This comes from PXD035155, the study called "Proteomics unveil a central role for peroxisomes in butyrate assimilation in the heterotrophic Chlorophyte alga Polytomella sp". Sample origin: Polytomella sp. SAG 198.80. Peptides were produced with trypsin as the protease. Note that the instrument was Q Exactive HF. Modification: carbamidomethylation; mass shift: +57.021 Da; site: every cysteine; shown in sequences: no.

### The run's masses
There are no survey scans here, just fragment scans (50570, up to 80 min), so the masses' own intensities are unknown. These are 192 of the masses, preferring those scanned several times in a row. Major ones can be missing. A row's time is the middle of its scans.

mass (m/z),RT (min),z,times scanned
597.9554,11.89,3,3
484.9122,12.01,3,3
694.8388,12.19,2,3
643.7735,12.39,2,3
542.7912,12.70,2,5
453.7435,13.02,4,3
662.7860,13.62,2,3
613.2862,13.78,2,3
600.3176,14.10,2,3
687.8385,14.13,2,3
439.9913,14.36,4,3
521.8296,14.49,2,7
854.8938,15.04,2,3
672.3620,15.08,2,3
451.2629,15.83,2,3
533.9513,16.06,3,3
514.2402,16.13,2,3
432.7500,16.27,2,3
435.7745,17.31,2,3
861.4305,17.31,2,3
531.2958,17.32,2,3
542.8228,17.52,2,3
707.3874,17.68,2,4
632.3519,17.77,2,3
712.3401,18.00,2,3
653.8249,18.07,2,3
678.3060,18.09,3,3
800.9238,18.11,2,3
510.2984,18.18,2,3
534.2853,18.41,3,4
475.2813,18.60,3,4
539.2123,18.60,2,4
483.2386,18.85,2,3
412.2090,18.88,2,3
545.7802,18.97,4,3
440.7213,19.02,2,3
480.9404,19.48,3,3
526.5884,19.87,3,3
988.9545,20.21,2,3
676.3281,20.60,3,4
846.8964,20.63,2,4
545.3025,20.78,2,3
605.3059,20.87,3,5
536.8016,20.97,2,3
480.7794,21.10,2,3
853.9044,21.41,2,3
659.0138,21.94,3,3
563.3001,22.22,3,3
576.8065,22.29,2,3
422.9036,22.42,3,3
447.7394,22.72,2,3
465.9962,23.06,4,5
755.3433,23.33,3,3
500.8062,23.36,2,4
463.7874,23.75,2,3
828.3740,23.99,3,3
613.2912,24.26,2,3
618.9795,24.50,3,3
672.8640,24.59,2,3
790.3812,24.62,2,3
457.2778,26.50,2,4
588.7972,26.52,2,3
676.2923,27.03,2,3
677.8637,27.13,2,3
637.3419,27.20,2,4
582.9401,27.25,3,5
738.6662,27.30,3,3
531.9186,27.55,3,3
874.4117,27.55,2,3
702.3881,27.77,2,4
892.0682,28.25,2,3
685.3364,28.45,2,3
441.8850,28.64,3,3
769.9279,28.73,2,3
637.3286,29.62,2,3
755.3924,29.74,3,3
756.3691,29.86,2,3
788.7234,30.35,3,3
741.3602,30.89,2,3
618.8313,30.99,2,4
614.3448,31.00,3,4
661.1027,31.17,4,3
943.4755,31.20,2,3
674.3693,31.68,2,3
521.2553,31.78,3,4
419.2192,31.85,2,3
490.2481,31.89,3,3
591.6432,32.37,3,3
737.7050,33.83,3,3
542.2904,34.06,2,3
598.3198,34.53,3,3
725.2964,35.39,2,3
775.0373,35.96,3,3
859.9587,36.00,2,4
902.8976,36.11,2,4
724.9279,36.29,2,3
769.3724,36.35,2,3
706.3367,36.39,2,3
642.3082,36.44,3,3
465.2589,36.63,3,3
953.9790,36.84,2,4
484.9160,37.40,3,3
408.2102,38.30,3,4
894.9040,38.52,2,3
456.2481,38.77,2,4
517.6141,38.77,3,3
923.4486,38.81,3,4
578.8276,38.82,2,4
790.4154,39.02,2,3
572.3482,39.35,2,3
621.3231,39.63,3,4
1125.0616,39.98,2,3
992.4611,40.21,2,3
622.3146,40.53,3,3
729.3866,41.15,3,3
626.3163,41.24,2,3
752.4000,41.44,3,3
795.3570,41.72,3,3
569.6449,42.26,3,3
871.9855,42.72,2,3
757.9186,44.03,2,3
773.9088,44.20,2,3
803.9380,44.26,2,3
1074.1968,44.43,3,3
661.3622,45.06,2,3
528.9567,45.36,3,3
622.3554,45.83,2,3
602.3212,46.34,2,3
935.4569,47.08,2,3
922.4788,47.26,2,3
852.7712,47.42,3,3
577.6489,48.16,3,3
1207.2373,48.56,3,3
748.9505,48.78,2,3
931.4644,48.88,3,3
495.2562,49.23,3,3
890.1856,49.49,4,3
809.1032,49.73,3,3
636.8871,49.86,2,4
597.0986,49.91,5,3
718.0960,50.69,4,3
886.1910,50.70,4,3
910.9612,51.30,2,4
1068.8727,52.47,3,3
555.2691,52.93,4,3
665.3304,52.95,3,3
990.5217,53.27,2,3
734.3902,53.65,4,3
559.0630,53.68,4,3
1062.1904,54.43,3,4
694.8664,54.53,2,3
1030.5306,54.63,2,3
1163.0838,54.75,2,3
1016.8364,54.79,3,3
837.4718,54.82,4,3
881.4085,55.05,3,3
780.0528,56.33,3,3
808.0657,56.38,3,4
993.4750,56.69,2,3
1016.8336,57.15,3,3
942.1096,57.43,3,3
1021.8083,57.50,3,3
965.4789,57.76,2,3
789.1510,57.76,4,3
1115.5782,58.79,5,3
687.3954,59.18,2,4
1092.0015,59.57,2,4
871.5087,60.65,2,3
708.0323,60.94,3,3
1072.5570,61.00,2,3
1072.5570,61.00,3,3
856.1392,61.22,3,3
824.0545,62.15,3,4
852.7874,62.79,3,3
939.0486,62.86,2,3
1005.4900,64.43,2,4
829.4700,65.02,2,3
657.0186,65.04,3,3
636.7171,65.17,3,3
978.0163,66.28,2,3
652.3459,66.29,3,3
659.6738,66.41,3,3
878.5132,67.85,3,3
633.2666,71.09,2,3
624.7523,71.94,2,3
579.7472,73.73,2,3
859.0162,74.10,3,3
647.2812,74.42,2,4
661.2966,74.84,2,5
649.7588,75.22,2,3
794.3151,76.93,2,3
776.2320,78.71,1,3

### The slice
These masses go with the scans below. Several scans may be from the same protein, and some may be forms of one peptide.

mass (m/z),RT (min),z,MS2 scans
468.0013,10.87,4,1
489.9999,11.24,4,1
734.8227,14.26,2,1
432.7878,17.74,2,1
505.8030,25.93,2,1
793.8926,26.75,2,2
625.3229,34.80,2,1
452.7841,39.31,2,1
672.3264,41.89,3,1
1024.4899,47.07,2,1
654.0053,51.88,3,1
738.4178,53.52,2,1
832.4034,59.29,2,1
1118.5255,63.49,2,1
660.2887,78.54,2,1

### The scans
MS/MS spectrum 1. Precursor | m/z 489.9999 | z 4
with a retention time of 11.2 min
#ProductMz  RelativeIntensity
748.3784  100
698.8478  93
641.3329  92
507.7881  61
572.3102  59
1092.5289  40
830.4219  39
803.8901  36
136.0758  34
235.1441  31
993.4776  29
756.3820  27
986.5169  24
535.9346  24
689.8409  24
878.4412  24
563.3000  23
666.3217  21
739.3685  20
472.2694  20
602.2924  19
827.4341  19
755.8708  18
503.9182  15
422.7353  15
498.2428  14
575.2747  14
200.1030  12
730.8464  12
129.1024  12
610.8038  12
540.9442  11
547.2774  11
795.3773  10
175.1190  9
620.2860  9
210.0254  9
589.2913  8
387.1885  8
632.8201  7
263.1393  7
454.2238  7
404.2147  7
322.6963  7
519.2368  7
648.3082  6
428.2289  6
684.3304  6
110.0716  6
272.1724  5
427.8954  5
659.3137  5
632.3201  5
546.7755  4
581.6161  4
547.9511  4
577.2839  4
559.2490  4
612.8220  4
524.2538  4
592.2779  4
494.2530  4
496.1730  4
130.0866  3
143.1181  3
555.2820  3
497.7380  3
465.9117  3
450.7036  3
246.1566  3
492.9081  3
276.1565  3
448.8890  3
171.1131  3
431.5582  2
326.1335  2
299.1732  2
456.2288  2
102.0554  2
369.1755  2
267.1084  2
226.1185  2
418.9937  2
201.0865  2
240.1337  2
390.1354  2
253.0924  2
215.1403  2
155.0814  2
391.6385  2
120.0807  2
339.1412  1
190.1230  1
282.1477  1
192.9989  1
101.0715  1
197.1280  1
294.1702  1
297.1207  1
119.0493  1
Peaks accounted for: 101.0715 Imm-Q, 102.0554 Imm-E, 110.0716 Imm-H, 129.1024 y1-H2O+, 130.0866 y1-NH3+, 136.0758 Imm-Y, 143.1181 VA-CO internal, 171.1131 VA internal, 197.1280 LT-H2O internal, 200.1030 AQ internal, 215.1403 LT internal, 235.1441 a2+, 263.1393 b2+, 276.1565 y2+, 294.1702 HR internal, 299.1732 VAQ internal, 387.1885 y3-NH3+, 404.2147 y3+, 427.8954 y11+++, 428.2289 y11+++ M+1, 519.2368 y4+, 555.2820 b10-H2O++, 612.8220 y10++, 620.2860 y5+, 632.3201 y11-H2O++, 632.8201 y11-NH3++, 641.3329 y11++, 659.3137 b6-NH3+, 689.8409 y12-H2O++, 698.8478 y12++, 739.3685 y13-H2O++, 748.3784 y13++, 803.8901 y14-NH3++, 830.4219 y7+, 986.5169 y8+
Call: YVAQVDGTHRPLTDQEK
Chance of being right: 99%
Source protein: Uncharacterized protein (PPAR00522_LOCUS15349, A0A7S0VA47, Polytomella parva)

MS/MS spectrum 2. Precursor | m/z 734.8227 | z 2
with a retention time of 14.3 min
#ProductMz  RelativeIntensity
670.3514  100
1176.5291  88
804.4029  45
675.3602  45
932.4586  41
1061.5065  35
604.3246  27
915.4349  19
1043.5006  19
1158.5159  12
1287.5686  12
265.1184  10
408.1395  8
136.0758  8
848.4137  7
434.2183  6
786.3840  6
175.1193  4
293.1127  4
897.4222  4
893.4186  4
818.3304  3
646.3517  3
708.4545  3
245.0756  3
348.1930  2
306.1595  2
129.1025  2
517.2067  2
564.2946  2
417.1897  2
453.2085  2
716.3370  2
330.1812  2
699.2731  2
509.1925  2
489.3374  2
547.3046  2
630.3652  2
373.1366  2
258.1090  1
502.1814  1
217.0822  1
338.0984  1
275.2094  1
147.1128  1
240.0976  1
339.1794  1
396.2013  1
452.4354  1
Peaks accounted for: 136.0758 Imm-Y, 175.1193 y1+, 217.0822 ED-CO internal, 240.0976 EQ-H2O internal, 245.0756 ED internal, 258.1090 EQ internal, 265.1184 a2+, 293.1127 b2+, 306.1595 y2+, 373.1366 DEQ internal, 408.1395 b3+, 417.1897 y3-NH3+, 434.2183 y3+, 502.1814 EDEQ internal, 547.3046 y4+, 604.3246 y5+, 675.3602 y6+, 786.3840 y7-H2O+, 804.4029 y7+, 915.4349 y8-NH3+, 932.4586 y8+, 1043.5006 y9-H2O+, 1061.5065 y9+, 1158.5159 y10-H2O+, 1176.5291 y10+, 1287.5686 y11-H2O+
Call: YEDEQEAGIQMR
Chance of being right: 99%
Source protein: Uncharacterized protein (PPAR00522_LOCUS15349, A0A7S0VA47, Polytomella parva)

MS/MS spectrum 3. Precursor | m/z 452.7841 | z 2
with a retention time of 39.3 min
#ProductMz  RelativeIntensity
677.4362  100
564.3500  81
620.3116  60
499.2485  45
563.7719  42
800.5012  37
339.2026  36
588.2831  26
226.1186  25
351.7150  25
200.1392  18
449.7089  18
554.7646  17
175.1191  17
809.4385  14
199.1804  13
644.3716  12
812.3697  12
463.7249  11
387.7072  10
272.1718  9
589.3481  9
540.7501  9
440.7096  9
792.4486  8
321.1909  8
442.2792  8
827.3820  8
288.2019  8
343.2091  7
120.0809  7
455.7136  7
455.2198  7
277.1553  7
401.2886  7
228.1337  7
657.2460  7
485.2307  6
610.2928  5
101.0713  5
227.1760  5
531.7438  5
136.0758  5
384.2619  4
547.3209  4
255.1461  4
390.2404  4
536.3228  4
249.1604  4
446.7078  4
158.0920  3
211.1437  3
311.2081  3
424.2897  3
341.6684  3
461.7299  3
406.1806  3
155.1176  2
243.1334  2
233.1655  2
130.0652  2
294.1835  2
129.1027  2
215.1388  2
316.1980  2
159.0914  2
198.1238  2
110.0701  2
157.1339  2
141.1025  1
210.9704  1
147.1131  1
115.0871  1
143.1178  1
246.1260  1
Peaks accounted for: 136.0758 Imm-Y, 158.0920 y1-NH3+, 175.1191 y1+, 200.1392 a2+, 228.1337 b2+, 288.2019 y2+, 384.2619 y3-NH3+, 390.2404 LIY internal, 401.2886 y3+, 547.3209 y4-NH3+, 564.3500 y4+, 677.4362 y5+
Call: NLIYLLR
Chance of being right: 98%
Source protein: Uncharacterized protein (PPAR00522_LOCUS15349, A0A7S0VA47, Polytomella parva)

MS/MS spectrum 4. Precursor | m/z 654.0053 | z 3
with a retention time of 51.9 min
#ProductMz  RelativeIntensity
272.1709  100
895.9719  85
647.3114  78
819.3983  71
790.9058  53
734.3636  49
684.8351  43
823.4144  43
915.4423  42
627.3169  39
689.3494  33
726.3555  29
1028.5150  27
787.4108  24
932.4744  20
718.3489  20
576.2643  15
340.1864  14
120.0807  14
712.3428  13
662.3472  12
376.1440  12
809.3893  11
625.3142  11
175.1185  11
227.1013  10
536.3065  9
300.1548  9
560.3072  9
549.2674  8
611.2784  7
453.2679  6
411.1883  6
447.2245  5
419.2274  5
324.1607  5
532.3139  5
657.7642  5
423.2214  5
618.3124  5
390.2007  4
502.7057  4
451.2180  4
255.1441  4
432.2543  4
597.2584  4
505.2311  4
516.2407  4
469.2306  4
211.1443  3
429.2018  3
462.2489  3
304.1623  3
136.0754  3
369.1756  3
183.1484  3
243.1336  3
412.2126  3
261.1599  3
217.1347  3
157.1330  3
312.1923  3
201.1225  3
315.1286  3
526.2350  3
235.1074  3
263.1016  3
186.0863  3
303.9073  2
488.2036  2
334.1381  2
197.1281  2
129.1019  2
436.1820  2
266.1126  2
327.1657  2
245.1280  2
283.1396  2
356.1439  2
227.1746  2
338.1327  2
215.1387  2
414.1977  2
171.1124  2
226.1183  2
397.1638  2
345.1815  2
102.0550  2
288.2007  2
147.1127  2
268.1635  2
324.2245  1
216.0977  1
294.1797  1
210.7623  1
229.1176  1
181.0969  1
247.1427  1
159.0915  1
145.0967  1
Peaks accounted for: 102.0550 Imm-E, 120.0807 Imm-F, 136.0754 Imm-Y, 157.1330 a2+, 175.1185 y1+, 197.1281 IT-H2O internal, 215.1387 IT internal, 227.1013 EP internal, 227.1746 II internal, 235.1074 DF-CO internal, 243.1336 LE internal, 255.1441 y2-NH3+, 261.1599 FL internal, 263.1016 DF internal, 272.1709 y2+, 300.1548 b3+, 324.1607 y5++, 334.1381 ADF internal, 338.1327 EPE-H2O internal, 340.1864 LEP internal, 356.1439 EPE internal, 390.2007 FLE internal, 419.2274 a4+, 447.2245 b4+, 453.2679 PEII internal, 469.2306 LEPE internal, 505.2311 DFLE internal, 532.3139 a5+, 560.3072 b5+, 647.3114 y5+, 689.3494 b6+, 718.3489 y6+, 819.3983 y7+, 915.4423 b8+, 932.4744 y8+
Call: LADFLEPEIITAPYDPR
Chance of being right: 99%
Source protein: Uncharacterized protein (PPAR00522_LOCUS17535, A0A7S0VJ52, Polytomella parva)

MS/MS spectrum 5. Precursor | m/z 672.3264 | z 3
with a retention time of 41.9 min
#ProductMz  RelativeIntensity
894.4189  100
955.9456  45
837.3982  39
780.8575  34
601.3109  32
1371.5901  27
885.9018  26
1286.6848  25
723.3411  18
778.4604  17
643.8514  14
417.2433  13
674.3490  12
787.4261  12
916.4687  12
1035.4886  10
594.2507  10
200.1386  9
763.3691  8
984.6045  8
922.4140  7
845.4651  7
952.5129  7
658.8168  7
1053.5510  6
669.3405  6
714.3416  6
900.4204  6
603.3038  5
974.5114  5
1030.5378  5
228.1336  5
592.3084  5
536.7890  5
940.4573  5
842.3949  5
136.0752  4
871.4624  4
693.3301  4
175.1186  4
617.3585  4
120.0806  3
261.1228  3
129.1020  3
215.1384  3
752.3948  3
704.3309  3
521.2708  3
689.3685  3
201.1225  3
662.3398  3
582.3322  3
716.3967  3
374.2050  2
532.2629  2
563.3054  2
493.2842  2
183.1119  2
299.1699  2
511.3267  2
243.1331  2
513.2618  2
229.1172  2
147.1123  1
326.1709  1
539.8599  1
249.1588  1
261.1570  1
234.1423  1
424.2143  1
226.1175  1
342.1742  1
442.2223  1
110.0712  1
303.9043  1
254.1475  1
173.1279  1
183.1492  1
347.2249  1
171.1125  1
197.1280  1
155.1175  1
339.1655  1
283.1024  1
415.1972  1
Peaks accounted for: 175.1186 y1+, 200.1386 a2+, 201.1225 LD-CO internal, 215.1384 LE-CO internal, 228.1336 b2+, 229.1172 LD internal, 243.1331 LE internal, 342.1742 b3+, 417.2433 y3+, 532.2629 y4+, 536.7890 y9++, 592.3084 y10-H2O++, 601.3109 y10++, 603.3038 y5+, 658.8168 y11++, 714.3416 y12-H2O++, 716.3967 y6+, 723.3411 y12++, 780.8575 y13++, 787.4261 y7+, 837.3982 y14++, 885.9018 y15-NH3++, 894.4189 y15++, 916.4687 y8+
Call: NLNLDEDEREALADLER
Chance of being right: 99%
Source protein: Uncharacterized protein (PPAR00522_LOCUS11926, A0A7S0YH06, Polytomella parva)

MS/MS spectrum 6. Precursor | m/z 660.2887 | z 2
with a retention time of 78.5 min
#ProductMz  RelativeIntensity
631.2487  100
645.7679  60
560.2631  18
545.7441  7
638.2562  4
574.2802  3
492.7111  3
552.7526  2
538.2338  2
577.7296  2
Peaks accounted for: no ion series assigned
Call: no reliable match

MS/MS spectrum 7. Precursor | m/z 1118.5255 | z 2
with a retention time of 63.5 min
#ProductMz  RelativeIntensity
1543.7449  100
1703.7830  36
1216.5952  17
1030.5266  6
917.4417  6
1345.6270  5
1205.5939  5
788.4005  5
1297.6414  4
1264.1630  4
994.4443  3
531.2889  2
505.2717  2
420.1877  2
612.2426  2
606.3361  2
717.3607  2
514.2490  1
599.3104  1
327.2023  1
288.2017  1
Peaks accounted for: 288.2017 y2+, 420.1877 b4+, 514.2490 y4-NH3+, 531.2889 y4+, 717.3607 y5+, 788.4005 y6+, 917.4417 y7+, 1030.5266 y8+, 1216.5952 y9+, 1345.6270 y10+, 1543.7449 y12+, 1703.7830 y13+
Call: AYQGLCPTEWIEAWNELR
Chance of being right: 99%
Source protein: Uncharacterized protein (PPAR00522_LOCUS17535, A0A7S0VJ52, Polytomella parva)

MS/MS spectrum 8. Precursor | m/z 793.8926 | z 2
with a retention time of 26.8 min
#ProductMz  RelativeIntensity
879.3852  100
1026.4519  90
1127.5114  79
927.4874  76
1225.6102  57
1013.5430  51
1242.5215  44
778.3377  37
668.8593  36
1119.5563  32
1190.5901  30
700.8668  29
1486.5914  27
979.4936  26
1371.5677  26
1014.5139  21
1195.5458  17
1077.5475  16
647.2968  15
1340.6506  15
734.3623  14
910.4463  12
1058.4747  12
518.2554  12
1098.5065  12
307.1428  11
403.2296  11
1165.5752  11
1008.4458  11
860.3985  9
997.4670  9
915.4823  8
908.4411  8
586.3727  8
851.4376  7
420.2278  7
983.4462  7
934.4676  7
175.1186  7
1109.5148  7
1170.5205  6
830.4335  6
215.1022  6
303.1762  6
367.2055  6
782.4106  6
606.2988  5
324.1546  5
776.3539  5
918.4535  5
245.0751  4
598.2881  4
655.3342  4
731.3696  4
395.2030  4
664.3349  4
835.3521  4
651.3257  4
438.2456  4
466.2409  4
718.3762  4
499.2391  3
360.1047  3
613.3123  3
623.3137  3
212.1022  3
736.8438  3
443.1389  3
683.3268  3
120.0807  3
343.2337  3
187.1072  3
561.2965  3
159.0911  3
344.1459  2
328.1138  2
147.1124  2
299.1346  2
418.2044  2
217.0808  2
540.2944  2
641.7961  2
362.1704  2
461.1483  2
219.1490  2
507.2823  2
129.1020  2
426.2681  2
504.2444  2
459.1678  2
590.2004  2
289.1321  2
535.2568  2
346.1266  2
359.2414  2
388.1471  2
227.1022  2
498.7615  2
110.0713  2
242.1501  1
Peaks accounted for: 120.0807 Imm-F, 175.1186 y1+, 219.1490 a2+, 359.2414 y3+, 362.1704 b3+, 498.7615 y9-H2O++, 586.3727 y5+, 613.3123 y11++, 830.4335 y7+, 910.4463 y8-NH3+, 927.4874 y8+, 1014.5139 y9+, 1225.6102 y11+, 1340.6506 y12+
Call: VFDPNSPEDNIAIR
Chance of being right: 99%
Source protein: Uncharacterized protein (PPAR00522_LOCUS15349, A0A7S0VA47, Polytomella parva)

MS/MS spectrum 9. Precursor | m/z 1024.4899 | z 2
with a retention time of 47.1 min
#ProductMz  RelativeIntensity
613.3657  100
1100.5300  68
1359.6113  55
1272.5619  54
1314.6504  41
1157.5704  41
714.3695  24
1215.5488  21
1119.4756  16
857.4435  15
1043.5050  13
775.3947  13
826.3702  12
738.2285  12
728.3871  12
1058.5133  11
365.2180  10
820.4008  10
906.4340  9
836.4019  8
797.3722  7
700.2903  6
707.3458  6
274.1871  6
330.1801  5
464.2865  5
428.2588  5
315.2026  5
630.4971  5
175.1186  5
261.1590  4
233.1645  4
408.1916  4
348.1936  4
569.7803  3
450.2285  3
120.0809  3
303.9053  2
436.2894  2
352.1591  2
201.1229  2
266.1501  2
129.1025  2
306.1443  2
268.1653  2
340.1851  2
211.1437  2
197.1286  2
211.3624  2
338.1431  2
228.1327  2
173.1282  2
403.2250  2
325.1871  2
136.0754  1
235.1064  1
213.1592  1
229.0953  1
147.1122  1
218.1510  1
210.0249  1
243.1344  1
Peaks accounted for: 120.0809 Imm-F, 173.1282 LS-CO internal, 175.1186 y1+, 201.1229 LS internal, 211.1437 PI internal, 228.1327 LN internal, 233.1645 a2+, 243.1344 IE internal, 261.1590 b2+, 274.1871 y2+, 330.1801 b3-H2O+, 340.1851 PIE internal, 348.1936 b3+, 403.2250 y3+, 613.3657 y5+, 728.3871 y6+, 857.4435 y7+, 1043.5050 y8+, 1100.5300 y9+, 1215.5488 y10+, 1272.5619 y11+, 1359.6113 y12+
Call: FLSLNNSGN[Deamidated]GWEDPIEVR
Chance of being right: 99%
Source protein: Uncharacterized protein (PPAR00522_LOCUS15349, A0A7S0VA47, Polytomella parva)

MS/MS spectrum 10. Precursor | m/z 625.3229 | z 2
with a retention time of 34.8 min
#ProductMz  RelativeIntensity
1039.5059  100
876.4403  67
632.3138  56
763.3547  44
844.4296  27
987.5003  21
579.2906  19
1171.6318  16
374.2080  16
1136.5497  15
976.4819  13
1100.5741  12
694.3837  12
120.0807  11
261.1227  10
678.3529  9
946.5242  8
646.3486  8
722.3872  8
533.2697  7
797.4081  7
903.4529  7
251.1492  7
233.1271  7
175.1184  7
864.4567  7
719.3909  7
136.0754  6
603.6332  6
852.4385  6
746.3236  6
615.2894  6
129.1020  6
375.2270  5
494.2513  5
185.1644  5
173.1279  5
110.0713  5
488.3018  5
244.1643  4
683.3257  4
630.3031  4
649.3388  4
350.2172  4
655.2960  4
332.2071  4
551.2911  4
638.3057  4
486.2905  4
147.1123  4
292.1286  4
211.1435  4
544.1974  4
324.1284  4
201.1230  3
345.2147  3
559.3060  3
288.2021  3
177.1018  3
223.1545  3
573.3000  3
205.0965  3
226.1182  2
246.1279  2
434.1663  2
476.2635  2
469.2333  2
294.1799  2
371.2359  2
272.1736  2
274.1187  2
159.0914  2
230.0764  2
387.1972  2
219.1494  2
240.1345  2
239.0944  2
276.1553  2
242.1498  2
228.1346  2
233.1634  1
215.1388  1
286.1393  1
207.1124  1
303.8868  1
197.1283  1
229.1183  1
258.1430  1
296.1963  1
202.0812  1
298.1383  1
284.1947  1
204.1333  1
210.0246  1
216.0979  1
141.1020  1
Peaks accounted for: 136.0754 Imm-Y, 175.1184 y1+, 211.1435 b2+, 233.1271 PY-CO internal, 261.1227 PY internal, 374.2080 b3+, 387.1972 y3-NH3+, 615.2894 y5-NH3+, 632.3138 y5+, 746.3236 y6-NH3+, 763.3547 y6+, 876.4403 y7+, 1039.5059 y8+, 1136.5497 y9+
Call: IPYLMPMTQR
Chance of being right: 99%
Source protein: Uncharacterized protein (PPAR00522_LOCUS15349, A0A7S0VA47, Polytomella parva)

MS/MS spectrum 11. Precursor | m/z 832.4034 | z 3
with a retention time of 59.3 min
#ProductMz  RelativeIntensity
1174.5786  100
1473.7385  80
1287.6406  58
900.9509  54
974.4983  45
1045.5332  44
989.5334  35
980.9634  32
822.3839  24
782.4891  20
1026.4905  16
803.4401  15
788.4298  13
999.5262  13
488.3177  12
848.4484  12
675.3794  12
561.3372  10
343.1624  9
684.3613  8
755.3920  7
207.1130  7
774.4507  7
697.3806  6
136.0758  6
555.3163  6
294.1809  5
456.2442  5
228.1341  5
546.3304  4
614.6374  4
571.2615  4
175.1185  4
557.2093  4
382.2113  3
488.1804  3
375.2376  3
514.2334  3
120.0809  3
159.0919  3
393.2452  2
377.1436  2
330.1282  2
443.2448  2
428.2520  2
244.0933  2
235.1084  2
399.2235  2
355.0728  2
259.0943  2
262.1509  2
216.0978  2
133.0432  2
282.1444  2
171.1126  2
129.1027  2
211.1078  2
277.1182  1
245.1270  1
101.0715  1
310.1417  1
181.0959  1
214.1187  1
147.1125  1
Peaks accounted for: 101.0715 Imm-Q, 129.1027 y1-H2O+, 133.0432 Imm-C(cam), 136.0758 Imm-Y, 147.1125 y1+, 159.0919 Imm-W, 171.1126 GL internal, 207.1130 a2+, 216.0978 NE-CO internal, 235.1084 b2+, 244.0933 NE internal, 488.1804 CPTE internal, 788.4298 y6+, 900.9509 y14++, 974.4983 y7+, 980.9634 y15++, 1045.5332 y8+, 1174.5786 y9+, 1473.7385 y11+
Call: AYQGLCPTEWIEAWNELREK isolated at M+2
Chance of being right: 90%
Source protein: Uncharacterized protein (PPAR00522_LOCUS17535, A0A7S0VJ52, Polytomella parva)

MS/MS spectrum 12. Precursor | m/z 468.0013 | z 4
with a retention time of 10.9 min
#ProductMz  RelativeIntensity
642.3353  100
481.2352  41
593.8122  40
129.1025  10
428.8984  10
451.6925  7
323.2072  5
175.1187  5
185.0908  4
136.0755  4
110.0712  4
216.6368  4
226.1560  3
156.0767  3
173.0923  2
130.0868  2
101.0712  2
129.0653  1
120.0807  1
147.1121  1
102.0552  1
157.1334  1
Peaks accounted for: 101.0712 a2+, 102.0552 Imm-E, 129.0653 b2+, 173.0923 AT internal, 175.1187 y1+, 216.6368 y3++, 226.1560 PK internal, 323.2072 PPK internal, 481.2352 y8++, 593.8122 y10++, 642.3353 y11++
Call: GATTAALPPKPTSEDTRR
Chance of being right: 90%
Source protein: Uncharacterized protein (PPAR00522_LOCUS11926, A0A7S0YH06, Polytomella parva)

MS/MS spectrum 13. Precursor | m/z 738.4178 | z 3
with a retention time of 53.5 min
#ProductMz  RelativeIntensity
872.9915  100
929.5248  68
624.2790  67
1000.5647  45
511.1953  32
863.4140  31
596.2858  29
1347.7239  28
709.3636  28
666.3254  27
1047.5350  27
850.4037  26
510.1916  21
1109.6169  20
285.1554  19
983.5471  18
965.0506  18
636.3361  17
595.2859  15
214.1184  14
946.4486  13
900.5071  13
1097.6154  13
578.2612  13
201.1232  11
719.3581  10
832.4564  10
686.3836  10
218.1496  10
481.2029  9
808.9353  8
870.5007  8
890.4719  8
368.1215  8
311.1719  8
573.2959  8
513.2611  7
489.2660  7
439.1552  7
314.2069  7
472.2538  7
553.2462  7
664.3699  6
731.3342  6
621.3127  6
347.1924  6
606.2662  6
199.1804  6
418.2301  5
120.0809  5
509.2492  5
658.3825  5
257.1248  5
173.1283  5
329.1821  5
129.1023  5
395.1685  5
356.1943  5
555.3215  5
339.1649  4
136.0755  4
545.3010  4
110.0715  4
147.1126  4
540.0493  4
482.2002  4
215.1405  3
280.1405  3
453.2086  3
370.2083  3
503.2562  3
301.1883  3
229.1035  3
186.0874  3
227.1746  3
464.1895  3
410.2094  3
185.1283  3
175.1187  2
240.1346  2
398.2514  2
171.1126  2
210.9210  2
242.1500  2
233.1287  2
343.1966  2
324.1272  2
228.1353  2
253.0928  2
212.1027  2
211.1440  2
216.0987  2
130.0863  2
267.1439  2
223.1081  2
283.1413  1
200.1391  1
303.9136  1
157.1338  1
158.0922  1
Peaks accounted for: 120.0809 Imm-F, 129.1023 y1-H2O+, 130.0863 y1-NH3+, 147.1126 y1+, 200.1391 y2-H2O+, 201.1232 y2-NH3+, 214.1184 b2+, 218.1496 y2+, 242.1500 ALG internal, 257.1248 NAA internal, 267.1439 b3-H2O+, 285.1554 b3+, 329.1821 y3-H2O+, 339.1649 b4-NH3+, 347.1924 y3+, 356.1943 b4+, 370.2083 NAAL internal, 398.2514 GALR internal, 418.2301 y4+, 489.2660 y5+, 636.3361 y6+, 832.4564 y8+, 872.9915 y17++, 929.5248 y18++, 965.0506 y19++, 1000.5647 y20++, 1347.7239 y13+
Call: VNAALGALRPFLTGPVFAAEAK
Chance of being right: 99%
Source protein: Uncharacterized protein (PPAR00522_LOCUS15349, A0A7S0VA47, Polytomella parva)

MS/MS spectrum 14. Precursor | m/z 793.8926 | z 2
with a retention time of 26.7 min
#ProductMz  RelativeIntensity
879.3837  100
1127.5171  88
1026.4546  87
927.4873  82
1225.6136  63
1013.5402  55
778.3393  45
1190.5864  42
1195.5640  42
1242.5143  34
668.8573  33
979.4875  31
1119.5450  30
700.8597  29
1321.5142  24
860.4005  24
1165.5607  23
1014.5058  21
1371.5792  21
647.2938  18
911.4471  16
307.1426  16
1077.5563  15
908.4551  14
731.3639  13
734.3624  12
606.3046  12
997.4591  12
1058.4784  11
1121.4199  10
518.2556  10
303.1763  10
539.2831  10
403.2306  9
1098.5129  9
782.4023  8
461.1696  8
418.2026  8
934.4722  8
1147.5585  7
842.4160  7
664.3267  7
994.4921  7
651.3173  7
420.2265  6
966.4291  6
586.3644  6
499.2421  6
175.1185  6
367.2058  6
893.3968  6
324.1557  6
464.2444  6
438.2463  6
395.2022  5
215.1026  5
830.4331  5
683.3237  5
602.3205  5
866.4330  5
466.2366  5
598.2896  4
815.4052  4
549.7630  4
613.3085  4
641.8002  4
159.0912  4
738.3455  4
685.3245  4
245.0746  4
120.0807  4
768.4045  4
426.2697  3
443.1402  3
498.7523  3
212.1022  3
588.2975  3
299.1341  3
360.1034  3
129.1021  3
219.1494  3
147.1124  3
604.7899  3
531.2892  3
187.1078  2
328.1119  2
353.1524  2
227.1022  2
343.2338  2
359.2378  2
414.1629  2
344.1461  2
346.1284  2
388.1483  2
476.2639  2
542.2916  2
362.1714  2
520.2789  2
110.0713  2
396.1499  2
Same precursor as scan 8 and at about the same time. The peaks in common include that scan's y1+, y3+, y5+, y7+, y8+, y9+, y11+ and y11++.
Peaks accounted for: 120.0807 Imm-F, 175.1185 y1+, 219.1494 a2+, 359.2378 y3+, 362.1714 b3+, 464.2444 y8++, 498.7523 y9-H2O++, 499.2421 y9-NH3++, 586.3644 y5+, 604.7899 y11-NH3++, 613.3085 y11++, 830.4331 y7+, 927.4873 y8+, 1014.5058 y9+, 1225.6136 y11+
Call: VFDPNSPEDNIAIR
Chance of being right: 99%
Source protein: Uncharacterized protein (PPAR00522_LOCUS15349, A0A7S0VA47, Polytomella parva)

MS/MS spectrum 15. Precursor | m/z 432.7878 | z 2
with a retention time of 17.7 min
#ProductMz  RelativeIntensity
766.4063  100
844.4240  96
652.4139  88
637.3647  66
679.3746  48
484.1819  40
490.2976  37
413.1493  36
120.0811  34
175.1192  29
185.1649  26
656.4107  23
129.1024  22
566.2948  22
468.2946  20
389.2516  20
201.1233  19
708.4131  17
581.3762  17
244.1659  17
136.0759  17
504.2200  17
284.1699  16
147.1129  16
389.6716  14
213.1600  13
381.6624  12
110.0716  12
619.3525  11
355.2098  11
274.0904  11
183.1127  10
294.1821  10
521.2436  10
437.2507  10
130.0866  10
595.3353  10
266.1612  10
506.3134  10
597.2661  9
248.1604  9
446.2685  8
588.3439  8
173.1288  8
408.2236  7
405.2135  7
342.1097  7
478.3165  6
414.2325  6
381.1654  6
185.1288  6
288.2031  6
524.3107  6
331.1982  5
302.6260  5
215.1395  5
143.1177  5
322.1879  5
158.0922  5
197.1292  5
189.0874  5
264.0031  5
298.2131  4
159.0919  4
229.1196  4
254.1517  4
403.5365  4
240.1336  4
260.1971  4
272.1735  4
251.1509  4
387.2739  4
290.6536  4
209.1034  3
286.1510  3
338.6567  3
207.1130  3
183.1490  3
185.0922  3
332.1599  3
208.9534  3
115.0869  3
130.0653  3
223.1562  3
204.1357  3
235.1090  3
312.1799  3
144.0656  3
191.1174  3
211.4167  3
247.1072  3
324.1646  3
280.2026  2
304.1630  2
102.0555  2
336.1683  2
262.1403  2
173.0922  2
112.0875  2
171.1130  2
Peaks accounted for: 110.0716 Imm-H, 129.1024 y1-H2O+, 130.0866 y1-NH3+, 147.1129 y1+, 185.1649 a2+, 213.1600 b2+, 266.1612 y2-H2O+, 284.1699 y2+, 355.2098 y3+, 468.2946 y4+, 581.3762 y5+, 652.4139 y6+
Call: VLAILAHK
Chance of being right: 99%
Source protein: Uncharacterized protein (PPAR00522_LOCUS15349, A0A7S0VA47, Polytomella parva)

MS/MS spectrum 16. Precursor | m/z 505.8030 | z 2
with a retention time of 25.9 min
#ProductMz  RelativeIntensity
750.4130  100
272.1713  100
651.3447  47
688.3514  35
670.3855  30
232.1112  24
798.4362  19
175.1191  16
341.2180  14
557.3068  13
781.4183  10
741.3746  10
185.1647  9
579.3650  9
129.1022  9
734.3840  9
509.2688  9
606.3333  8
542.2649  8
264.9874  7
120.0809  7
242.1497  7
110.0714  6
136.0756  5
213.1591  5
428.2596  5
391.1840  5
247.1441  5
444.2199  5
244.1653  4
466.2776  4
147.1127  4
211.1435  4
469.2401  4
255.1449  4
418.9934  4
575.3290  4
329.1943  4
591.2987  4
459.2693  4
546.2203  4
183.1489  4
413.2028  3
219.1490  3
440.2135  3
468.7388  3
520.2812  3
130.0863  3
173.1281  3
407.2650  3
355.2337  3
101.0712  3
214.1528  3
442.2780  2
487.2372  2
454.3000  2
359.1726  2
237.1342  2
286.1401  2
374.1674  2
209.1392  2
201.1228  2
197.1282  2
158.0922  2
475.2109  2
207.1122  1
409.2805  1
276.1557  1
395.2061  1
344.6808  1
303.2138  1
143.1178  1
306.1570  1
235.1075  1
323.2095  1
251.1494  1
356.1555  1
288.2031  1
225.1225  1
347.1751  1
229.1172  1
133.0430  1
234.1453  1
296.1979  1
Peaks accounted for: 101.0712 Imm-Q, 158.0922 y1-NH3+, 175.1191 y1+, 185.1647 a2+, 213.1591 b2+, 255.1449 y2-NH3+, 272.1713 y2+, 286.1401 IGD internal, 323.2095 b3-H2O+, 341.2180 b3+, 355.2337 LQL internal, 444.2199 y4+, 454.3000 b4+, 557.3068 y5+, 670.3855 y6+, 781.4183 y7-NH3+, 798.4362 y7+
Call: VLQLIGDPR
Chance of being right: 99%
Source protein: Uncharacterized protein (PPAR00522_LOCUS15349, A0A7S0VA47, Polytomella parva)

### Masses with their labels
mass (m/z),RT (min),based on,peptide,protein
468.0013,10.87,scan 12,GATTAALPPKPTSEDTRR,Uncharacterized protein (A0A7S0YH06)
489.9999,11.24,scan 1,YVAQVDGTHRPLTDQEK,Uncharacterized protein (A0A7S0VA47)
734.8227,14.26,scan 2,YEDEQEAGIQMR,Uncharacterized protein (A0A7S0VA47)
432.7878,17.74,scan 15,VLAILAHK,Uncharacterized protein (A0A7S0VA47)
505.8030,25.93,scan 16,VLQLIGDPR,Uncharacterized protein (A0A7S0VA47)
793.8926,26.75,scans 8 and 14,VFDPNSPEDNIAIR,Uncharacterized protein (A0A7S0VA47)
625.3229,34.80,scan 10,IPYLMPMTQR,Uncharacterized protein (A0A7S0VA47)
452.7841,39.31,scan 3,NLIYLLR,Uncharacterized protein (A0A7S0VA47)
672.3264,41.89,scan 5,NLNLDEDEREALADLER,Uncharacterized protein (A0A7S0YH06)
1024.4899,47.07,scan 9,FLSLNNSGN[Deamidated]GWEDPIEVR,Uncharacterized protein (A0A7S0VA47)
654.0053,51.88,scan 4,LADFLEPEIITAPYDPR,Uncharacterized protein (A0A7S0VJ52)
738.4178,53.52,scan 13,VNAALGALRPFLTGPVFAAEAK,Uncharacterized protein (A0A7S0VA47)
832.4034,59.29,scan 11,AYQGLCPTEWIEAWNELREK isolated at M+2,Uncharacterized protein (A0A7S0VJ52)
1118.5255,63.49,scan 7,AYQGLCPTEWIEAWNELR,Uncharacterized protein (A0A7S0VJ52)
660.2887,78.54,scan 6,no label,-

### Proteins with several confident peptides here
- Scans 1, 2, 3, 8, 9, 10, 13, 14, 15 and 16: 9 peptides of Uncharacterized protein (PPAR00522_LOCUS15349, A0A7S0VA47, Polytomella parva). These scans cover residues 42-55, 61-69, 124-130, 153-160, 191-208, 331-352, 627-638, 805-821 and 833-842 of its 847 residues.
- Scans 4, 7 and 11: 3 peptides of Uncharacterized protein (PPAR00522_LOCUS17535, A0A7S0VJ52, Polytomella parva). These scans cover residues 44-60 and 97-116 of its 123 residues.
- Scans 5 and 12: 2 peptides of Uncharacterized protein (PPAR00522_LOCUS11926, A0A7S0YH06, Polytomella parva). These scans cover residues 183-200 and 205-221 of its 385 residues.